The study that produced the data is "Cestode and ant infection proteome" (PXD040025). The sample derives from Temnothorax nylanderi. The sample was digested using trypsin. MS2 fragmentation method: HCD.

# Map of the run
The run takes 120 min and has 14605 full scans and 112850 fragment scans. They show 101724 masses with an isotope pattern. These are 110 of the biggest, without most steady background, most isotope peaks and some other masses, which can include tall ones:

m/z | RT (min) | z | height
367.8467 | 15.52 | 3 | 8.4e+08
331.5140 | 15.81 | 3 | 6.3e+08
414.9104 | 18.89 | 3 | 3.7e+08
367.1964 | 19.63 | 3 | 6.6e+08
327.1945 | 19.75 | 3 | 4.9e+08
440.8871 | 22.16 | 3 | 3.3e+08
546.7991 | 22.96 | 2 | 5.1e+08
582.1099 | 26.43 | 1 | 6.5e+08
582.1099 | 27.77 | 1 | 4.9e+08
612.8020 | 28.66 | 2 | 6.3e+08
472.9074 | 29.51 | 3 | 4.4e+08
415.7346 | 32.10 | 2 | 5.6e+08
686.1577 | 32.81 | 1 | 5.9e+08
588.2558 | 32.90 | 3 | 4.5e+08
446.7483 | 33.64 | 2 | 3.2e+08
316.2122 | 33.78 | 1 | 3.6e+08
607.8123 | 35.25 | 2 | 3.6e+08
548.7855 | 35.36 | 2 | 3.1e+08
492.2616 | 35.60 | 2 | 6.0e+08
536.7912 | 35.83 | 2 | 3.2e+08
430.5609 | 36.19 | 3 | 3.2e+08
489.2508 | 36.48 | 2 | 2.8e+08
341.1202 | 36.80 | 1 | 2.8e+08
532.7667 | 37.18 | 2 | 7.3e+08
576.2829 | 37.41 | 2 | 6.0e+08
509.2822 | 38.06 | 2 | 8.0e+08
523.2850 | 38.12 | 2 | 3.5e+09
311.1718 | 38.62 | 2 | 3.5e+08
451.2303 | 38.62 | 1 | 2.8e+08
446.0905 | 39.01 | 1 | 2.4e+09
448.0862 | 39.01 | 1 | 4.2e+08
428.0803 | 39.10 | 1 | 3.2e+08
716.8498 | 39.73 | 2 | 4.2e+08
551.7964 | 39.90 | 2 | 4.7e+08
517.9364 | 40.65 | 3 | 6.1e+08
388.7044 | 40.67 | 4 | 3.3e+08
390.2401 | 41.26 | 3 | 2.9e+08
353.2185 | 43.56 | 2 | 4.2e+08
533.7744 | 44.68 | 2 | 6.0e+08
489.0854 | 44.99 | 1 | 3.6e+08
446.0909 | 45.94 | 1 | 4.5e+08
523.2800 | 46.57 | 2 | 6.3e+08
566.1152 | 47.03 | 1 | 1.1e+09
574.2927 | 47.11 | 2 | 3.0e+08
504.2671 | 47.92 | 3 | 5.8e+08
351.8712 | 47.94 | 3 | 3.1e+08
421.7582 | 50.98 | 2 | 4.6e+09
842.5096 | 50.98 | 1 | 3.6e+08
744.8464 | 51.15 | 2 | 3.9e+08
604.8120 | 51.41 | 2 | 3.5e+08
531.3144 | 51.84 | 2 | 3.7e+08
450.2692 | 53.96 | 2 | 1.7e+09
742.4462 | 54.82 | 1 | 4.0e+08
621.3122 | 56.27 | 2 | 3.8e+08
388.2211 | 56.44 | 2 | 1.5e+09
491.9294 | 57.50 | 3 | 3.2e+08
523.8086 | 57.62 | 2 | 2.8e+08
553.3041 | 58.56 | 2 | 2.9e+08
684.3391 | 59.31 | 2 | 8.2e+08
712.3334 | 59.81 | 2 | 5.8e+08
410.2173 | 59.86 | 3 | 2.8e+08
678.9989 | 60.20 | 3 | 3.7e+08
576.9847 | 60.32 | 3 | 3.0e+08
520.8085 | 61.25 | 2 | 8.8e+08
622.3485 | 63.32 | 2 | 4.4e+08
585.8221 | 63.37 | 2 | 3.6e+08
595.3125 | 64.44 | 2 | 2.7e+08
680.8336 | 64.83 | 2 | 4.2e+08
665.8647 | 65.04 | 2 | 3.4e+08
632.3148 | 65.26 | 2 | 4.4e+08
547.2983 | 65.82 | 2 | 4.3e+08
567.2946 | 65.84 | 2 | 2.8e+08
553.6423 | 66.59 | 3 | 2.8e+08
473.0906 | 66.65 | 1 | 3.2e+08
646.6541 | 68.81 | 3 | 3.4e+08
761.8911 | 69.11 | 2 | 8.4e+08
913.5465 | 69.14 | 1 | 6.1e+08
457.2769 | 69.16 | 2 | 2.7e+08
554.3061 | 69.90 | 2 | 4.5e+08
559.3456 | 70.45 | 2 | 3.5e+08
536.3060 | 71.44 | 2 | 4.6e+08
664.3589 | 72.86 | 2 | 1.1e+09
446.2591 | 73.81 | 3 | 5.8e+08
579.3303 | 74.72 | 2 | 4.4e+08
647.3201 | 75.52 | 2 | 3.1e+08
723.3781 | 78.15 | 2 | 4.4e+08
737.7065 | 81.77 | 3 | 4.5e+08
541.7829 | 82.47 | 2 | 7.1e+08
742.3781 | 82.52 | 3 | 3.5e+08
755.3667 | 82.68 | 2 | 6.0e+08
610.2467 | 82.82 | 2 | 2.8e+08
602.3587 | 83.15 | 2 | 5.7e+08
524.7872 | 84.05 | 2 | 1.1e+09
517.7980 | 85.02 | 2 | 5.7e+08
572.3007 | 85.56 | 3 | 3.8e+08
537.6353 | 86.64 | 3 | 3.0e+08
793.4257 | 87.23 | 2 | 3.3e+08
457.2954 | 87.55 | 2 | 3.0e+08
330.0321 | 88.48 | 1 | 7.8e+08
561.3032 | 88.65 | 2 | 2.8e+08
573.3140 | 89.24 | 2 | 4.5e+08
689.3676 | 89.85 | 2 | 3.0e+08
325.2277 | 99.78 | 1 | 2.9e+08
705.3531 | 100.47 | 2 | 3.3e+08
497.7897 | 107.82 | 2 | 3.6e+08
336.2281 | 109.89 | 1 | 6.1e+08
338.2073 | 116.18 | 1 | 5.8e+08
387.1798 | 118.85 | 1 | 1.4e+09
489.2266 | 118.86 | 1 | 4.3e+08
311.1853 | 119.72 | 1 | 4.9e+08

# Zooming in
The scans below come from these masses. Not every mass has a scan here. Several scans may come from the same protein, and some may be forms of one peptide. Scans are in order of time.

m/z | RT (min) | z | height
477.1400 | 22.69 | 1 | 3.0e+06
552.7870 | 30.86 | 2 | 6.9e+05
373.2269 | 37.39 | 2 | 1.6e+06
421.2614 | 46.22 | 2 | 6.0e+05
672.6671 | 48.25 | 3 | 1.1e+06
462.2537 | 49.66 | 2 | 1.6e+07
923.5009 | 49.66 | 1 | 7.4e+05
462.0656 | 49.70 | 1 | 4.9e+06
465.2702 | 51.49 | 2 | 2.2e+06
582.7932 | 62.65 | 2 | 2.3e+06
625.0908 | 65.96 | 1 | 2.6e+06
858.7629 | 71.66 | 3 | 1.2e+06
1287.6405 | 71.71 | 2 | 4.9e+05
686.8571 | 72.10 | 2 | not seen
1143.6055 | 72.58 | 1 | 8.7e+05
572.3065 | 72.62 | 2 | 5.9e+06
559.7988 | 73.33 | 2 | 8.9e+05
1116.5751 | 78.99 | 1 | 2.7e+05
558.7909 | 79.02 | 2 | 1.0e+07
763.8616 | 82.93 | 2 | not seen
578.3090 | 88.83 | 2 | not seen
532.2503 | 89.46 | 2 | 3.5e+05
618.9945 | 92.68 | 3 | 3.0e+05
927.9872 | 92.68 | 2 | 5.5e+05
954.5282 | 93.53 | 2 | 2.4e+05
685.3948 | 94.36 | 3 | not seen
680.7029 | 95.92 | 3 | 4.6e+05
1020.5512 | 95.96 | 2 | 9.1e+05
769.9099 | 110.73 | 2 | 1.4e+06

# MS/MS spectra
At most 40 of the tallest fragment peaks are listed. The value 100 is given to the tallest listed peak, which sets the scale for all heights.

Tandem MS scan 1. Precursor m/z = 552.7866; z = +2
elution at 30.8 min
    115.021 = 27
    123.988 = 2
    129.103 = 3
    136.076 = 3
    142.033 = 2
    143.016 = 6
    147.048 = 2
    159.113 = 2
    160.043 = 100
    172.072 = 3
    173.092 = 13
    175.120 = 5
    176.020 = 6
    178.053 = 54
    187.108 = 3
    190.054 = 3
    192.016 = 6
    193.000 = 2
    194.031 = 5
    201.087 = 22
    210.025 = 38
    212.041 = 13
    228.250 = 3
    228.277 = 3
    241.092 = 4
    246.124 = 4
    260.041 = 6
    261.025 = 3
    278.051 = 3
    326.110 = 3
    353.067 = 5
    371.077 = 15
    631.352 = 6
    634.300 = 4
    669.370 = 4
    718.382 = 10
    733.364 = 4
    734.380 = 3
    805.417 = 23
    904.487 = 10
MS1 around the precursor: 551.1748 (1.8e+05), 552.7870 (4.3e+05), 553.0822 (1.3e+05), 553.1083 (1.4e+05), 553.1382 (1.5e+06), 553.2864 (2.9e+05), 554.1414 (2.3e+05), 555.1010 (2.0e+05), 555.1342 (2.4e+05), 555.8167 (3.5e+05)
Identified fragments: 175.120 is y1, 631.352 is y7, 718.382 is y8, 805.417 is y9, 904.487 is y10, 201.087 is b2, 173.092 is a2
Peptide matches:
1) AEVSSGSALGAR (prob. 90%)

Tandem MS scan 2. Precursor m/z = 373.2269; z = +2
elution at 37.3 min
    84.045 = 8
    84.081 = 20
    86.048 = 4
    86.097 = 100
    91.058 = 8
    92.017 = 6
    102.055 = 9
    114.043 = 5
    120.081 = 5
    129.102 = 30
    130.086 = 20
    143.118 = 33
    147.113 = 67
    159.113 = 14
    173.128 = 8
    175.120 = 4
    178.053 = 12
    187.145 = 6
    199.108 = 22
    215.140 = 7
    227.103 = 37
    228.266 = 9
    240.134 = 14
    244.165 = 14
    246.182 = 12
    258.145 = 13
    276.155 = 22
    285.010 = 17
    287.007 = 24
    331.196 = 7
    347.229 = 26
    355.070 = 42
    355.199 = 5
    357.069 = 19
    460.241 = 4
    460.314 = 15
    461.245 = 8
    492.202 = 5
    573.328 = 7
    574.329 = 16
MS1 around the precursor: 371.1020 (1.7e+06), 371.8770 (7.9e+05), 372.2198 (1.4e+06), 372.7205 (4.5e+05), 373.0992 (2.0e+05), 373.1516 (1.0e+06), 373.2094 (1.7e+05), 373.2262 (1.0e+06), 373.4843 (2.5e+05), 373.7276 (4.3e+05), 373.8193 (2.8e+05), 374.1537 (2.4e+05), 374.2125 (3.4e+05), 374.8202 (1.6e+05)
Identified fragments: 147.113 is y1, 246.182 is y2, 347.229 is y3, 460.314 is y4, 129.102 is y1-H2O, 130.086 is y1-NH3, 102.055 is a1, 258.145 is a3, 84.045 is E-H2O immonium, 84.081 is K-NH3 immonium, 86.097 is L/I immonium
Peptide matches:
1) EGVITVK (prob. 70%)

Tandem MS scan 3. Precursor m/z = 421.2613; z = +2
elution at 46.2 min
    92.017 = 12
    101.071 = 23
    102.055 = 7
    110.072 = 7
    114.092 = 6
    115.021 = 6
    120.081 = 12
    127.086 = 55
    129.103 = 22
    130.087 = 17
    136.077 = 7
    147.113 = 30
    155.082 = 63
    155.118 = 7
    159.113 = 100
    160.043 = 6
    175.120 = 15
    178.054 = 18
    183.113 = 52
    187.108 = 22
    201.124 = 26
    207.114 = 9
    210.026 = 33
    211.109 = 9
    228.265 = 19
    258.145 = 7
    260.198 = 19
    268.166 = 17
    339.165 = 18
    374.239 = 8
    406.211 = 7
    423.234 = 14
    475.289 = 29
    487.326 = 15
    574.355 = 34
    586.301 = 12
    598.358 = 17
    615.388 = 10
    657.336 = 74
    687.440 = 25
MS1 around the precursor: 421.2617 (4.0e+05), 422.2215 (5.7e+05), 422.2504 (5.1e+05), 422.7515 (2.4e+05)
Identified fragments: 147.113 is y1, 260.198 is y2, 374.239 is y4, 475.289 is y5, 574.355 is y6, 687.440 is y7, 155.082 is b2, 268.166 is b3, 129.103 is y1-H2O, 130.087 is y1-NH3, 127.086 is a2, 258.145 is internal VTG
Peptide matches:
1) GPLVTGGIK (prob. 99%)

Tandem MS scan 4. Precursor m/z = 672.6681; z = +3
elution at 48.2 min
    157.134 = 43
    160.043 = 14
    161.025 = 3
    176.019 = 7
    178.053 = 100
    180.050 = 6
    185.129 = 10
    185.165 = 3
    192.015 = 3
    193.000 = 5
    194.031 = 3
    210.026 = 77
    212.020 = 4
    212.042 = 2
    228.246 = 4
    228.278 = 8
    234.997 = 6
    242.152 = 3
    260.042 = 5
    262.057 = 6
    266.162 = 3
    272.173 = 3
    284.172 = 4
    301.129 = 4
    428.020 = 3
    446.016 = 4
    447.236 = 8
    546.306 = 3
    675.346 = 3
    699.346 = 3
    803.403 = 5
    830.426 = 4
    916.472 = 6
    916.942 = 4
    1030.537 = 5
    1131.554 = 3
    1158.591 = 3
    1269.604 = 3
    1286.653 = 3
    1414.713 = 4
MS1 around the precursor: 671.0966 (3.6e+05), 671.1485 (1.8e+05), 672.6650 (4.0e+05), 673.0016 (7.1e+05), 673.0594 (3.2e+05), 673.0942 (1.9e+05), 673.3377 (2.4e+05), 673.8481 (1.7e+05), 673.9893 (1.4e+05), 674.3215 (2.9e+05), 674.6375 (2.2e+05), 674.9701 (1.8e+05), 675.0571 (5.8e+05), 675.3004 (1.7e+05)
Identified fragments: 284.172 is y2, 447.236 is y3, 546.306 is y4, 675.346 is y5, 803.403 is y6, 1030.537 is y8, 1158.591 is y9, 1286.653 is y10, 1414.713 is y12, 185.129 is b2, 242.152 is b3, 266.162 is y2-H2O, 699.346 is y12-NH3²⁺, 157.134 is a2
Peptide matches:
1) AIGSGSEGAQQNLQEVYHK (prob. 99%)

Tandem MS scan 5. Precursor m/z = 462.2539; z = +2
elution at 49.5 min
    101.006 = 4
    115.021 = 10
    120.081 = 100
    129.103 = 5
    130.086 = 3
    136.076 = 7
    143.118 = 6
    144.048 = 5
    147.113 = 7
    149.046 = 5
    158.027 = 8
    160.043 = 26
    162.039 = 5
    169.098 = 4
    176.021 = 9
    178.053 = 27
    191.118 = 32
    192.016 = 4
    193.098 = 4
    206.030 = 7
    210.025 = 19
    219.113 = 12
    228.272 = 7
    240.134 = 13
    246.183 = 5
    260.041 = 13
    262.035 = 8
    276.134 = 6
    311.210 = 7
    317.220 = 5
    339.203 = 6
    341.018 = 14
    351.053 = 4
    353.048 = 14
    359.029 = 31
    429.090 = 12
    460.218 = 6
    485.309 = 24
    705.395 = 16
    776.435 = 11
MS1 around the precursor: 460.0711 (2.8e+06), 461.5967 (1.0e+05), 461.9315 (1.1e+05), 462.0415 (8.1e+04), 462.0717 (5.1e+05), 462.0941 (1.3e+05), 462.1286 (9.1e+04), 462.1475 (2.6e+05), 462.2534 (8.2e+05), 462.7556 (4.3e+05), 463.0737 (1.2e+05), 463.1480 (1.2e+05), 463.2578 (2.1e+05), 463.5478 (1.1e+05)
Identified fragments: 147.113 is y1, 246.183 is y2, 317.220 is y3, 485.309 is y5, 705.395 is y7, 776.435 is y8, 219.113 is b2, 276.134 is b3, 129.103 is y1-H2O, 130.086 is y1-NH3, 191.118 is a2, 169.098 is internal PA, 240.134 is internal PAA, 339.203 is internal PAAV, 120.081 is F immonium, 136.076 is Y immonium
Peptide matches:
1) FAGYPAAVK (prob. 99%)

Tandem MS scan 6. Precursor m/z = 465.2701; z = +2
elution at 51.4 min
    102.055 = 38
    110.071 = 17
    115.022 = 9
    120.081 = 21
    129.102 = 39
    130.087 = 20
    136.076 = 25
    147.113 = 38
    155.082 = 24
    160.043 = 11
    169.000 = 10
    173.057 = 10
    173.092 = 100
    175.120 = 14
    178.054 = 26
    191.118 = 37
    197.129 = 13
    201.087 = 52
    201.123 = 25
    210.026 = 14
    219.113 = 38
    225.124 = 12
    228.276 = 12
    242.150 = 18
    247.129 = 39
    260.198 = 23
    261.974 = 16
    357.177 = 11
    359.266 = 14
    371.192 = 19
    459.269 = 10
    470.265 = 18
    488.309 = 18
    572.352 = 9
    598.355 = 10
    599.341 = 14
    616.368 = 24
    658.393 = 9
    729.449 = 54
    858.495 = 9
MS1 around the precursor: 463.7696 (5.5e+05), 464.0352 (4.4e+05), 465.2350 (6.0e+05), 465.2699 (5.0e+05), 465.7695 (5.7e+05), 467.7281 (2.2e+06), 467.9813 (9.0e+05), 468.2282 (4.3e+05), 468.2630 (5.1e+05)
Identified fragments: 147.113 is y1, 260.198 is y2, 359.266 is y3, 488.309 is y4, 616.368 is y5, 729.449 is y6, 858.495 is y7, 201.087 is b2, 129.102 is y1-H2O, 130.087 is y1-NH3, 598.355 is y5-H2O, 599.341 is y5-NH3, 173.092 is a2, 242.150 is internal LQ, 357.177 is internal QEV, 371.192 is internal ELQ, 470.265 is internal LQEV, 102.055 is E immonium
Peptide matches:
1) AELQEVIK (prob. 99%)

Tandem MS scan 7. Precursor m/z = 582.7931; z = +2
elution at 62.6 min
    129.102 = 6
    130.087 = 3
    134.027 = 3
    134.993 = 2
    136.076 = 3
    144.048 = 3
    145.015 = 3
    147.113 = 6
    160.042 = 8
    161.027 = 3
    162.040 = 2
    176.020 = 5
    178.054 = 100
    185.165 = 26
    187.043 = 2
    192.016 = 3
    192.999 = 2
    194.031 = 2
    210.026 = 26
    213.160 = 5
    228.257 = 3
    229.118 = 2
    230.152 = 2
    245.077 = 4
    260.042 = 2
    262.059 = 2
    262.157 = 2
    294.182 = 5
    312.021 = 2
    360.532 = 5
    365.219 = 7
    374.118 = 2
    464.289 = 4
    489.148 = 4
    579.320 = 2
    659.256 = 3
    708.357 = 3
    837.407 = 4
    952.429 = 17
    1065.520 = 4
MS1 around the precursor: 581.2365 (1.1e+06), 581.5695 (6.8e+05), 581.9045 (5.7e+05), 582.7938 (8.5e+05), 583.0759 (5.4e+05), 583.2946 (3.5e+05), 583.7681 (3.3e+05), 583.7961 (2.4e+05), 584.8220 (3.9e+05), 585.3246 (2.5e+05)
Identified fragments: 147.113 is y1, 294.182 is y2, 365.219 is y3, 464.289 is y4, 579.320 is y5, 708.357 is y6, 837.407 is y7, 952.429 is y8, 1065.520 is y9, 213.160 is b2, 129.102 is y1-H2O, 130.087 is y1-NH3, 185.165 is a2, 374.118 is internal DEE, 489.148 is internal DEED
Peptide matches:
1) VLDEEDVAFK (prob. 99%)

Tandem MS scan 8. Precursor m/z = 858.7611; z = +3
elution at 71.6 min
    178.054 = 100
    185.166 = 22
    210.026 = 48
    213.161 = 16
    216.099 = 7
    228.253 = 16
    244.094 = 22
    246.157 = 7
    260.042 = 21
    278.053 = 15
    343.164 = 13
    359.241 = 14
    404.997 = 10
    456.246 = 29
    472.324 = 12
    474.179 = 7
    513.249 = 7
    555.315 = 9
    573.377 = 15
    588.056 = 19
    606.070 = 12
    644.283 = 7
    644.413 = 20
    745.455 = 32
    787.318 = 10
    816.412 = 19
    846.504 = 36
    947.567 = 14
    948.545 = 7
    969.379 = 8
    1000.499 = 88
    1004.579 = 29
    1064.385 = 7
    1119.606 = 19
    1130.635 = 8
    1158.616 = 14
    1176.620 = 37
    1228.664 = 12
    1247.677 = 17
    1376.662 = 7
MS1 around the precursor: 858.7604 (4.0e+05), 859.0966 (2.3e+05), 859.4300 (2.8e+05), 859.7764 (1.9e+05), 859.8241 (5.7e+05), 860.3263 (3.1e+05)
Identified fragments: 246.157 is y2, 359.241 is y3, 472.324 is y4, 573.377 is y5, 644.413 is y6, 745.455 is y7, 846.504 is y8, 947.567 is y9, 1004.579 is y10, 1119.606 is y11, 1176.620 is y12, 1247.677 is y13, 213.161 is b2, 456.246 is b4, 555.315 is b5, 1158.616 is y12-H2O, 185.166 is a2, 216.099 is internal NT, 244.094 is internal QD, 343.164 is internal VQD
Peptide matches:
1) LVQDVANNTNEEAGDGTTTATILAR (prob. 99%)

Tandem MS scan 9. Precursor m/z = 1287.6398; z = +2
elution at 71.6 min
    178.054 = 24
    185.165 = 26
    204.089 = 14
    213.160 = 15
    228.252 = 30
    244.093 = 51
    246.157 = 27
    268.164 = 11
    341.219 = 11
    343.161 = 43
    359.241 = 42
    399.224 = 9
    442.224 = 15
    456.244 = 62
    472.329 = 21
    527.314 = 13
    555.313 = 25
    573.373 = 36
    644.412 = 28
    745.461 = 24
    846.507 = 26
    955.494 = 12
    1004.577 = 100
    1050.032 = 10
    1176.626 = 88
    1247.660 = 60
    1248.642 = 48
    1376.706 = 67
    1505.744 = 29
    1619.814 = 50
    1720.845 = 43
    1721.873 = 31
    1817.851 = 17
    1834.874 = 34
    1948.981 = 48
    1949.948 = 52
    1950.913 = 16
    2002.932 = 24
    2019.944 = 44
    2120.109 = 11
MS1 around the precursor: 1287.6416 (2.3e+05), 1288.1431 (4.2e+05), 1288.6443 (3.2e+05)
Same neutral mass as scan 8, at another charge and at about the same time. Shared peaks include that scan's y4, y5, y6, y7, y8, y10, y12 and y13.
Identified fragments: 246.157 is y2, 359.241 is y3, 472.329 is y4, 573.373 is y5, 644.412 is y6, 745.461 is y7, 846.507 is y8, 1004.577 is y10, 1176.626 is y12, 1247.660 is y13, 1376.706 is y14, 1505.744 is y15, 1619.814 is y16, 1720.845 is y17, 1834.874 is y18, 2019.944 is y20, 213.160 is b2, 341.219 is b3, 456.244 is b4, 555.313 is b5, 955.494 is b9, 1817.851 is y18-NH3, 2002.932 is y20-NH3, 185.165 is a2, 244.093 is internal QD, 343.161 is internal VQD
Peptide matches:
1) LVQDVANNTNEEAGDGTTTATILAR (prob. 99%)

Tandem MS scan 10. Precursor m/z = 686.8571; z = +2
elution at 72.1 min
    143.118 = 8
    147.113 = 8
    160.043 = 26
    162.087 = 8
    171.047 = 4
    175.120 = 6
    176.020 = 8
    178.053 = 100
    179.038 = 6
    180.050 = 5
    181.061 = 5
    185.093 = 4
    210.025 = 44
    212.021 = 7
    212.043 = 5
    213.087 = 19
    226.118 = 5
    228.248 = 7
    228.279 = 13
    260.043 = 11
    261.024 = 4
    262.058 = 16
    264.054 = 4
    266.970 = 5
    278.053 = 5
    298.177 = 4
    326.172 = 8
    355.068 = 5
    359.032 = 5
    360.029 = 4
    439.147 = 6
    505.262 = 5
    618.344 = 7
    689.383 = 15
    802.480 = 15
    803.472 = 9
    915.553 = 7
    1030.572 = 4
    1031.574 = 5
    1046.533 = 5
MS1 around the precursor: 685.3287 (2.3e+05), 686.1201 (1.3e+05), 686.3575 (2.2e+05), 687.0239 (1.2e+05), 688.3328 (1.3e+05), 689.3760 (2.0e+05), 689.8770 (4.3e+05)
Identified fragments: 147.113 is y1, 505.262 is y4, 618.344 is y5, 689.383 is y6, 915.553 is y8, 1030.572 is y9, 439.147 is b4-H2O, 1031.574 is y9 isotope
Peptide matches:
1) EDPDIIALQETK at M+1 (prob. 99%)

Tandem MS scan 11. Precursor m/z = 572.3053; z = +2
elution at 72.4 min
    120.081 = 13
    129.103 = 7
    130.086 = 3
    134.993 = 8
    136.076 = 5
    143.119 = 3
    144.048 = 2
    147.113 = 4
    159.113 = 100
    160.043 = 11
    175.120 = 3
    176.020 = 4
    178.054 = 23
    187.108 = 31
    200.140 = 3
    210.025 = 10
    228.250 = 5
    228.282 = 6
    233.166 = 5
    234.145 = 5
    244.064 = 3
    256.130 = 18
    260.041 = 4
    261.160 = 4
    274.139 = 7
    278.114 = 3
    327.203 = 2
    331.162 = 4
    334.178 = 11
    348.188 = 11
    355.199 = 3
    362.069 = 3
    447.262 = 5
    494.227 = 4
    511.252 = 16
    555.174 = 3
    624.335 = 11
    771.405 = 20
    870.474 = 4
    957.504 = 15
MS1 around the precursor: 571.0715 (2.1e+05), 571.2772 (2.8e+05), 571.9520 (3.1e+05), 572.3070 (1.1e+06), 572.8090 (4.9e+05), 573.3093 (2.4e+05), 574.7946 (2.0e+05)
Identified fragments: 147.113 is y1, 234.145 is y2, 348.188 is y3, 511.252 is y4, 624.335 is y5, 771.405 is y6, 870.474 is y7, 957.504 is y8, 187.108 is b2, 274.139 is b3, 129.103 is y1-H2O, 130.086 is y1-NH3, 331.162 is y3-NH3, 494.227 is y4-NH3, 256.130 is b3-H2O, 355.199 is b4-H2O, 159.113 is a2, 233.166 is internal FL-CO, 261.160 is internal FL, 278.114 is internal YN, 334.178 is internal SVF, 447.262 is internal SVFL, 120.081 is F immonium, 136.076 is Y immonium
Peptide matches:
1) SVSVFLYNSK (prob. 99%)

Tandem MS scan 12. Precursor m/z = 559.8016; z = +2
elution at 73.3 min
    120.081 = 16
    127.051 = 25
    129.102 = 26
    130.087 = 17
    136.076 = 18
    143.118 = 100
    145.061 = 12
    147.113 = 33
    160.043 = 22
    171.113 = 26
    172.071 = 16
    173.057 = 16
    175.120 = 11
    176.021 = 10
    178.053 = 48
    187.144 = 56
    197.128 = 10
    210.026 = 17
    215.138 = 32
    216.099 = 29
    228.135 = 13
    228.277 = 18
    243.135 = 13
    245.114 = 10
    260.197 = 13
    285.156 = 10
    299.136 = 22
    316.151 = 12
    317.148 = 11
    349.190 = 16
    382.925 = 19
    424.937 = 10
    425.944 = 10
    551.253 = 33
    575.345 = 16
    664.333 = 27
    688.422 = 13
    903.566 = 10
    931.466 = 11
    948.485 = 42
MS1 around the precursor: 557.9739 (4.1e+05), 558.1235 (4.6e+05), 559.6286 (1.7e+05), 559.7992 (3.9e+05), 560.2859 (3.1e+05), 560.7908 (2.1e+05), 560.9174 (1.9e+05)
Identified fragments: 147.113 is y1, 349.190 is y3, 551.253 is y5, 664.333 is y6, 948.485 is y9, 171.113 is b2, 228.135 is b3, 129.102 is y1-H2O, 130.087 is y1-NH3, 143.118 is a2, 285.156 is internal GNL, 316.151 is internal ISD
Peptide matches:
1) AVGNLISDAMK (prob. 90%)

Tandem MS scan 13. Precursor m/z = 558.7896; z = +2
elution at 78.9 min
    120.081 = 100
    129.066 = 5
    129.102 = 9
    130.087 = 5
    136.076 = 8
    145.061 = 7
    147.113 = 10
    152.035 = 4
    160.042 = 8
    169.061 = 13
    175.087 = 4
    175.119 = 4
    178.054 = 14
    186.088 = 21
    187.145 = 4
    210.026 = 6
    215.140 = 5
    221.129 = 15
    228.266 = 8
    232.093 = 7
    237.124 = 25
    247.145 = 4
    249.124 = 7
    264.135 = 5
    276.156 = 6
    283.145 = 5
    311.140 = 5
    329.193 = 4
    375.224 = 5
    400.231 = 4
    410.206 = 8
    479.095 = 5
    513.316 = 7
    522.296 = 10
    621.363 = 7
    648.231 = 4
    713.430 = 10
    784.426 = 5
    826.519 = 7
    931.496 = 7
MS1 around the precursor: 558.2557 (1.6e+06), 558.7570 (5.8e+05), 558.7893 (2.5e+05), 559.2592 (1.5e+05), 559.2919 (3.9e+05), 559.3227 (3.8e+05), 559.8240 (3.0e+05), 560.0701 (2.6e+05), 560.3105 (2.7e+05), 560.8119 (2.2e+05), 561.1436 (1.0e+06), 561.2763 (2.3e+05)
Identified fragments: 147.113 is y1, 276.156 is y2, 375.224 is y3, 522.296 is y4, 621.363 is y5, 784.426 is y6, 931.496 is y7, 186.088 is b2, 129.102 is y1-H2O, 130.087 is y1-NH3, 169.061 is b2-NH3, 247.145 is internal VF, 283.145 is internal FY-CO, 311.140 is internal FY, 410.206 is internal FYV, 120.081 is F immonium, 136.076 is Y immonium
Peptide matches:
1) GQFYVFVEK (prob. 99%)
Apparently also in the isolation window: QYISLLAPGR/2 at m/z 559.32, with 175.119 is y1, 329.193 is y3, 400.231 is y4, 513.316 is y5, 713.430 is y7, 826.519 is y8

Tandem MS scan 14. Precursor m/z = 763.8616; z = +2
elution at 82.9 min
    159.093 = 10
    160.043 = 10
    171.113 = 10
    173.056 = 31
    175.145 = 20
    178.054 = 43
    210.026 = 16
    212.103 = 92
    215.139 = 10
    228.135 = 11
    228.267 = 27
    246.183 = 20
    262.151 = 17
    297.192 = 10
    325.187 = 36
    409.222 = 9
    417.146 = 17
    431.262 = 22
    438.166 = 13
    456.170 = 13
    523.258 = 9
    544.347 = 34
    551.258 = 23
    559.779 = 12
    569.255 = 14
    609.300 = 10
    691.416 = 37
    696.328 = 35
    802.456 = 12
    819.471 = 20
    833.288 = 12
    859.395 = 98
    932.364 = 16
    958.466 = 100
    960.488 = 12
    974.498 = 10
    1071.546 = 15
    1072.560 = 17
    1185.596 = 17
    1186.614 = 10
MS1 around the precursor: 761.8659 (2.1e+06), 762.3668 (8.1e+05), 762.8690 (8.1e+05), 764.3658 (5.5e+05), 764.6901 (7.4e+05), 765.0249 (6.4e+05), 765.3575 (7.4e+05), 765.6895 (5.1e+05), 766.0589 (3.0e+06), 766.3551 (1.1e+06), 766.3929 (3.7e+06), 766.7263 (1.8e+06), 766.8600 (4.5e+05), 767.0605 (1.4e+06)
Identified fragments: 262.151 is y2, 609.300 is y5, 696.328 is y6, 859.395 is y7, 958.466 is y8, 1071.546 is y9, 1185.596 is y10, 456.170 is b4, 569.255 is b5, 438.166 is b4-H2O, 325.187 is internal PNI
Peptide matches:
1) EDPNIVYSAFESR (prob. 99%)

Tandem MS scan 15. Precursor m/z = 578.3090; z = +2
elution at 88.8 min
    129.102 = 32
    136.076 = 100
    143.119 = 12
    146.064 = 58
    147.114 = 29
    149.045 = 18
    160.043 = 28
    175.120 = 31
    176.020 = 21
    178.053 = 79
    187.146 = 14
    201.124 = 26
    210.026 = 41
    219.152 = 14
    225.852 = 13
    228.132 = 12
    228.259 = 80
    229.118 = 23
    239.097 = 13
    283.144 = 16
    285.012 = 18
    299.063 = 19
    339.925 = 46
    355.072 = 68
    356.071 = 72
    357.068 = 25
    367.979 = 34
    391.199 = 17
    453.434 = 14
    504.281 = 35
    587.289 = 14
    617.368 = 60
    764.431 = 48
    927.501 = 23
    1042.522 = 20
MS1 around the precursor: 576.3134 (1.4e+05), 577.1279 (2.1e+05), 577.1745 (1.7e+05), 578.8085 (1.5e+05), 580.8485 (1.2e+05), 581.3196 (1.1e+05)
Identified fragments: 175.120 is y1, 391.199 is y3, 504.281 is y4, 617.368 is y5, 764.431 is y6, 927.501 is y7, 1042.522 is y8, 229.118 is b2, 201.124 is a2, 136.076 is Y immonium
Peptide matches:
1) LDYFLISER (prob. 99%)

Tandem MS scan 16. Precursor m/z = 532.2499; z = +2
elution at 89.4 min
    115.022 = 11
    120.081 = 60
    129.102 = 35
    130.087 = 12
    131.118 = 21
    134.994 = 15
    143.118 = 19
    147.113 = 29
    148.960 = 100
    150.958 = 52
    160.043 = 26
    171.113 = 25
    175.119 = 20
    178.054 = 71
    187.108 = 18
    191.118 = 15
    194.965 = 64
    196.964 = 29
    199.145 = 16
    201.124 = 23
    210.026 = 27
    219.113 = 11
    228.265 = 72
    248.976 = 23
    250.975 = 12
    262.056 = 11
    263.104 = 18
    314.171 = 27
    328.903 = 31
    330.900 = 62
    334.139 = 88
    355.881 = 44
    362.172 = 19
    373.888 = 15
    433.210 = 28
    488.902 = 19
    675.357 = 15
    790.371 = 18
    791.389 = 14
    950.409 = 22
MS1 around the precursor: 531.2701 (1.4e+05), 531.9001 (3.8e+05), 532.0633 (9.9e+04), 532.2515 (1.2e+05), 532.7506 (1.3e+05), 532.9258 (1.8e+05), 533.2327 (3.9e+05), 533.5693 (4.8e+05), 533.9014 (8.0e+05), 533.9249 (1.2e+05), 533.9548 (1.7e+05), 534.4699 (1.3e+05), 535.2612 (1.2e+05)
Identified fragments: 147.113 is y1, 675.357 is y5, 790.371 is y6, 950.409 is y7, 129.102 is y1-H2O, 130.087 is y1-NH3, 120.081 is F immonium
Peptide matches:
1) IC(+57.02)DFSFFK (prob. 90%)

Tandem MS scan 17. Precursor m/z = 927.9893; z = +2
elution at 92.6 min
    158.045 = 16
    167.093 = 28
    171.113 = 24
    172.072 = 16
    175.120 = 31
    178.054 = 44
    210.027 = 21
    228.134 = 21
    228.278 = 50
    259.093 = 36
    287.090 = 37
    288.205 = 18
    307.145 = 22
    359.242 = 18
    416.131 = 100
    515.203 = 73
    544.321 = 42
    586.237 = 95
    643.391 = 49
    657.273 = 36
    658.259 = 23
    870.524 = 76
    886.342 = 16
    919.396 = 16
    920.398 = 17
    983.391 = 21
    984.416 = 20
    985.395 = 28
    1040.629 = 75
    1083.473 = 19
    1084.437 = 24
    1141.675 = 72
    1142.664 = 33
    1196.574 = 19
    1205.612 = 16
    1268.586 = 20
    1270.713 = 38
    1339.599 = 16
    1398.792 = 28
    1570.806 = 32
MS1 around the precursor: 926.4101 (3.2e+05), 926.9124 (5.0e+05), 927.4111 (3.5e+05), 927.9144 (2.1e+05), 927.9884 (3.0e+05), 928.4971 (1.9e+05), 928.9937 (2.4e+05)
Identified fragments: 175.120 is y1, 288.205 is y2, 359.242 is y3, 544.321 is y5, 643.391 is y6, 870.524 is y8, 1040.629 is y10, 1141.675 is y11, 1270.713 is y12, 1398.792 is y13, 171.113 is b2
Peptide matches:
1) AVNGDQETGINIVANALR (prob. 99%)

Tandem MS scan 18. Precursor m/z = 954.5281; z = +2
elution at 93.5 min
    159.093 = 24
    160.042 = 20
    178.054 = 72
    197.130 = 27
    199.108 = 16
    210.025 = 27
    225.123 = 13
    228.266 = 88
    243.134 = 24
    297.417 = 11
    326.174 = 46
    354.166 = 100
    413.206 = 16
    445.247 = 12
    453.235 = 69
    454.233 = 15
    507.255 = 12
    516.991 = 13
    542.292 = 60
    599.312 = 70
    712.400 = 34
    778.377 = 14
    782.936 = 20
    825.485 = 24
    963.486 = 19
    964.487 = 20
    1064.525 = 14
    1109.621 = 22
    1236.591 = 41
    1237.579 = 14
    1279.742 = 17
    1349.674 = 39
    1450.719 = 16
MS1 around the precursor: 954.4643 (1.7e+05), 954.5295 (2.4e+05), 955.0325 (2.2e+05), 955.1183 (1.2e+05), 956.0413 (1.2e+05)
Identified fragments: 445.247 is y5, 599.312 is y7, 712.400 is y8, 825.485 is y9, 1109.621 is y12, 1279.742 is y14, 782.936 is y17²⁺, 243.134 is b2, 542.292 is b5, 225.123 is b2-H2O, 326.174 is b3-H2O
Peptide matches:
1) LETPTSGINAVLLGPPGSGK (prob. 90%)

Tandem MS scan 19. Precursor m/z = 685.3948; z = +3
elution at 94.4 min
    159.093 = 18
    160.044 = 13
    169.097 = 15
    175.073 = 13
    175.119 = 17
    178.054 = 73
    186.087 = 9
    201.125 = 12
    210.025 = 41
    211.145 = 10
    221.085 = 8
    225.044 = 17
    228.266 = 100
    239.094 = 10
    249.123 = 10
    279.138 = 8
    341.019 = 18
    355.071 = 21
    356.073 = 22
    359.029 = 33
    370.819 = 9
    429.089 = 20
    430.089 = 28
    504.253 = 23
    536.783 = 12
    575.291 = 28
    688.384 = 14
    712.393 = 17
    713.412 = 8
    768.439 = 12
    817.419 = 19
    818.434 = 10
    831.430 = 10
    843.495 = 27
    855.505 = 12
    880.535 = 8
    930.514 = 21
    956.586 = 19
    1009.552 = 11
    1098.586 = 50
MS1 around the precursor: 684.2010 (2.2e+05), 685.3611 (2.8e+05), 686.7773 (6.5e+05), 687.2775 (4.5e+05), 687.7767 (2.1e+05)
Identified fragments: 175.119 is y1, 504.253 is y4, 575.291 is y5, 688.384 is y6, 817.419 is y7, 930.514 is y8, 1098.586 is y10, 843.495 is b8, 956.586 is b9, 712.393 is b7-H2O
Peptide matches:
1) KISSVQSIIPALELANSQR (prob. 90%)

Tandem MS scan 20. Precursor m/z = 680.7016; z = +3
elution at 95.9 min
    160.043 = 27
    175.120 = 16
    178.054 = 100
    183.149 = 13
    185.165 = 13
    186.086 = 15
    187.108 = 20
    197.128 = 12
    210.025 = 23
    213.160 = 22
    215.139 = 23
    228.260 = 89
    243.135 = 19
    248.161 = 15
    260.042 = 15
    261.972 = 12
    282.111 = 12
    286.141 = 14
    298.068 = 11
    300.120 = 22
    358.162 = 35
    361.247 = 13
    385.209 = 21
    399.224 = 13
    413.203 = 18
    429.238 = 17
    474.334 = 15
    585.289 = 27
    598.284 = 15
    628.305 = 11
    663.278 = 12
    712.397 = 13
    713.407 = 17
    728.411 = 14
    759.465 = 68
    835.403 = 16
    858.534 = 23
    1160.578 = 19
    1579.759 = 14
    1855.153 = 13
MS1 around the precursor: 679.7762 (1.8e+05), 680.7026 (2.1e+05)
Identified fragments: 248.161 is y2, 361.247 is y3, 474.334 is y4, 759.465 is y7, 858.534 is y8, 728.411 is y14²⁺, 243.135 is b2, 358.162 is b3, 585.289 is b5, 215.139 is a2, 282.111 is internal PSD-H2O, 286.141 is internal DLG, 300.120 is internal PSD, 385.209 is internal VGEV, 399.224 is internal GEVI, 413.203 is internal PSDL, 598.284 is internal PSDLGQ
Peptide matches:
1) LEDVQPSDLGQVGEVIITK (prob. 90%)

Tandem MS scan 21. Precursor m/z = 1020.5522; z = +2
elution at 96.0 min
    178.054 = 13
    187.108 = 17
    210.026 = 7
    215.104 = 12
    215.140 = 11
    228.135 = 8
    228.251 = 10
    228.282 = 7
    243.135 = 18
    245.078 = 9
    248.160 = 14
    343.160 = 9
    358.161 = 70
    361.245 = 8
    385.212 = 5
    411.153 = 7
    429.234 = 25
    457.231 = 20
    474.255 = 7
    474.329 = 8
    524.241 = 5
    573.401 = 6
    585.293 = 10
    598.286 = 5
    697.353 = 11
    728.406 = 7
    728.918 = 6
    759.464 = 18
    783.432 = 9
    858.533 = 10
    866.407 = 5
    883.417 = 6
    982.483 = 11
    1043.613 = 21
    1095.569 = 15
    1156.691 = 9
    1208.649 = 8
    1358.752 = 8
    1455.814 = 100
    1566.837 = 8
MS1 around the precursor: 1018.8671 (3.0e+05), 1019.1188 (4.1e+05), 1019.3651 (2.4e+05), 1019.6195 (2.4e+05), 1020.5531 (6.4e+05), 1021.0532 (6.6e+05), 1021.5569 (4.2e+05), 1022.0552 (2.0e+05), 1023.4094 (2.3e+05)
The same neutral mass as scan 20, at another charge and at about the same time. The peaks in common include that scan's b3, b5, y2, y3, y4, y7, y8 and y14²⁺.
Identified fragments: 248.160 is y2, 361.245 is y3, 474.329 is y4, 573.401 is y5, 759.464 is y7, 858.533 is y8, 1043.613 is y10, 1156.691 is y11, 1358.752 is y13, 1455.814 is y14, 728.406 is y14²⁺, 243.135 is b2, 358.161 is b3, 457.231 is b4, 585.293 is b5, 1566.837 is y15-NH3, 783.432 is y15-H2O²⁺, 215.140 is a2, 429.234 is a4, 187.108 is internal DV-CO, 215.104 is internal DV, 228.135 is internal VQ, 245.078 is internal ED, 343.160 is internal DVQ, 385.212 is internal VGEV, 598.286 is internal PSDLGQ
Peptide matches:
1) LEDVQPSDLGQVGEVIITK (prob. 99%)

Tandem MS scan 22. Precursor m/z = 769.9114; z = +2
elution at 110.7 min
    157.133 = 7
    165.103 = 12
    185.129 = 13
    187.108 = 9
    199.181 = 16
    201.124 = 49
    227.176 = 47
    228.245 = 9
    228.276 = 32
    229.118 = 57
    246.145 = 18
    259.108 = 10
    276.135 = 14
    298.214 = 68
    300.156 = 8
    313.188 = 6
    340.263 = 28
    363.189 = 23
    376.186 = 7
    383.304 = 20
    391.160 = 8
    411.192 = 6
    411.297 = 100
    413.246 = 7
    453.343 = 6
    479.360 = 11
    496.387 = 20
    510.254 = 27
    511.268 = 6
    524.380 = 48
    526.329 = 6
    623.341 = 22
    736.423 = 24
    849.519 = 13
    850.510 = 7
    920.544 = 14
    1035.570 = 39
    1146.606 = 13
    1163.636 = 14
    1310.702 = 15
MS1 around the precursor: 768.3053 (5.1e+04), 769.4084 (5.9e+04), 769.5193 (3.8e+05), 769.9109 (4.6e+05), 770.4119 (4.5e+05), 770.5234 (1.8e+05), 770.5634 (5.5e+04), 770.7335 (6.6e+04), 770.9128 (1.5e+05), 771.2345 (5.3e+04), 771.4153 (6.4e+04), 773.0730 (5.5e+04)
Identified fragments: 363.189 is y3, 510.254 is y4, 623.341 is y5, 736.423 is y6, 849.519 is y7, 920.544 is y8, 1035.570 is y9, 1163.636 is y10, 1310.702 is y11, 229.118 is b2, 376.186 is b3, 1146.606 is y10-NH3, 201.124 is a2, 298.214 is internal ALL, 300.156 is internal DAL, 391.160 is internal FQD, 411.297 is internal ALLL
Peptide matches:
1) VEFQDALLLFSEK (prob. 99%)

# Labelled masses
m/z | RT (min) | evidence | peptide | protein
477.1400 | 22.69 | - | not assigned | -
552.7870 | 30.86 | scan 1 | AEVSSGSALGAR | Adenylate kinase (A0A6J1QJX7)
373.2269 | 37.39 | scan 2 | EGVITVK (uncertain) | Heat shock protein 60A-like (A0A6J1Q6M1), if the peptide is right
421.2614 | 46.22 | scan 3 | GPLVTGGIK | Translation machinery-associated protein 7 homolog (A0A6J1Q2K8)
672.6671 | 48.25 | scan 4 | AIGSGSEGAQQNLQEVYHK | Proteasome subunit alpha type (A0A6J1R101)
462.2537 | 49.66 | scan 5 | FAGYPAAVK | phospholipase A1 (A0A6J1Q715)
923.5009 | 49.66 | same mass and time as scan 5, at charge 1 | FAGYPAAVK | phospholipase A1 (A0A6J1Q715)
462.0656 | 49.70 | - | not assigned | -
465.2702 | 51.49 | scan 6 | AELQEVIK | Proteasome subunit alpha type (A0A6J1R101)
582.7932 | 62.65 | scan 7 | VLDEEDVAFK | Translation machinery-associated protein 7 homolog (A0A6J1Q2K8)
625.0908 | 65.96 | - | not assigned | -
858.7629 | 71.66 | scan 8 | LVQDVANNTNEEAGDGTTTATILAR | Heat shock protein 60A-like (A0A6J1Q6M1)
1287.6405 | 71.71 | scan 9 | LVQDVANNTNEEAGDGTTTATILAR | Heat shock protein 60A-like (A0A6J1Q6M1)
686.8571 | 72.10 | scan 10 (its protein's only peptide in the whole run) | EDPDIIALQETK at M+1 | DNA-(apurinic or apyrimidinic site) endonuclease (A0A6J1RFR2) (rests on one peptide)
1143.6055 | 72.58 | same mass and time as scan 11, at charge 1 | SVSVFLYNSK | phospholipase A1 (A0A6J1Q715)
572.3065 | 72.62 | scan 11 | SVSVFLYNSK | phospholipase A1 (A0A6J1Q715)
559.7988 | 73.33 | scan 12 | AVGNLISDAMK | Heat shock protein 60A-like (A0A6J1Q6M1)
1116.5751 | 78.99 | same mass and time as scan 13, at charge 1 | GQFYVFVEK | phospholipase A1 (A0A6J1Q715)
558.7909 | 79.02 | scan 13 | GQFYVFVEK | phospholipase A1 (A0A6J1Q715)
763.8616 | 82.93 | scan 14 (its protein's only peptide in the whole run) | EDPNIVYSAFESR | Cytochrome c oxidase subunit 5B, mitochondrial-like (A0A6J1QL00) (rests on one peptide)
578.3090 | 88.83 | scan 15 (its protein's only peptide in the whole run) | LDYFLISER | DNA-(apurinic or apyrimidinic site) endonuclease (A0A6J1RFR2) (rests on one peptide)
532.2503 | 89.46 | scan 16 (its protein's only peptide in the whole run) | IC(+57.02)DFSFFK | 1,5-anhydro-D-fructose reductase (A0A6J1PI02) (rests on one peptide)
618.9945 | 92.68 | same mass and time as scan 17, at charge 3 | AVNGDQETGINIVANALR | Heat shock protein 60A-like (A0A6J1Q6M1)
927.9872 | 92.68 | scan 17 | AVNGDQETGINIVANALR | Heat shock protein 60A-like (A0A6J1Q6M1)
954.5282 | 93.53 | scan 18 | LETPTSGINAVLLGPPGSGK | Adenylate kinase (A0A6J1QJX7)
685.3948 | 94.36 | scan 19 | KISSVQSIIPALELANSQR | Heat shock protein 60A-like (A0A6J1Q6M1)
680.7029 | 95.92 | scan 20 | LEDVQPSDLGQVGEVIITK | Heat shock protein 60A-like (A0A6J1Q6M1)
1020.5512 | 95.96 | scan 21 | LEDVQPSDLGQVGEVIITK | Heat shock protein 60A-like (A0A6J1Q6M1)
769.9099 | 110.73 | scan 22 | VEFQDALLLFSEK | Heat shock protein 60A-like (A0A6J1Q6M1)

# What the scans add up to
- Scans 1 and 18: 2 peptides of Adenylate kinase (LOC112461649, A0A6J1QJX7, Temnothorax curvispinosus). These scans cover residues 16-35 and 59-70 of its 249 residues.
- Scans 3 and 7: 2 peptides of Translation machinery-associated protein 7 homolog (LOC112457195, A0A6J1Q2K8, Temnothorax curvispinosus). These scans cover residues 21-30 and 51-59 of its 64 residues.
- Scans 4 and 6: 2 peptides of Proteasome subunit alpha type (LOC112465383, A0A6J1R101, Temnothorax curvispinosus). These scans cover residues 169-187 and 232-239 of its 242 residues.
- Scans 5, 11 and 13: 3 peptides of phospholipase A1 (LOC112458038, A0A6J1Q715, Temnothorax curvispinosus). These scans cover residues 46-55, 125-133 and 315-323 of its 337 residues.
- Scans 8, 9, 12, 17, 19, 20, 21 and 22: 6 peptides of Heat shock protein 60A-like (LOC112458118, A0A6J1Q6M1, Temnothorax curvispinosus). These scans cover residues 92-116, 176-186, 232-263, 329-347 and 451-468 of its 567 residues. Scan 2 may belong here too.
- Scans 10 and 15: 2 peptides of DNA-(apurinic or apyrimidinic site) endonuclease (LOC112468720, A0A6J1RFR2, Temnothorax curvispinosus). These scans cover residues 137-148 and 328-336 of its 364 residues.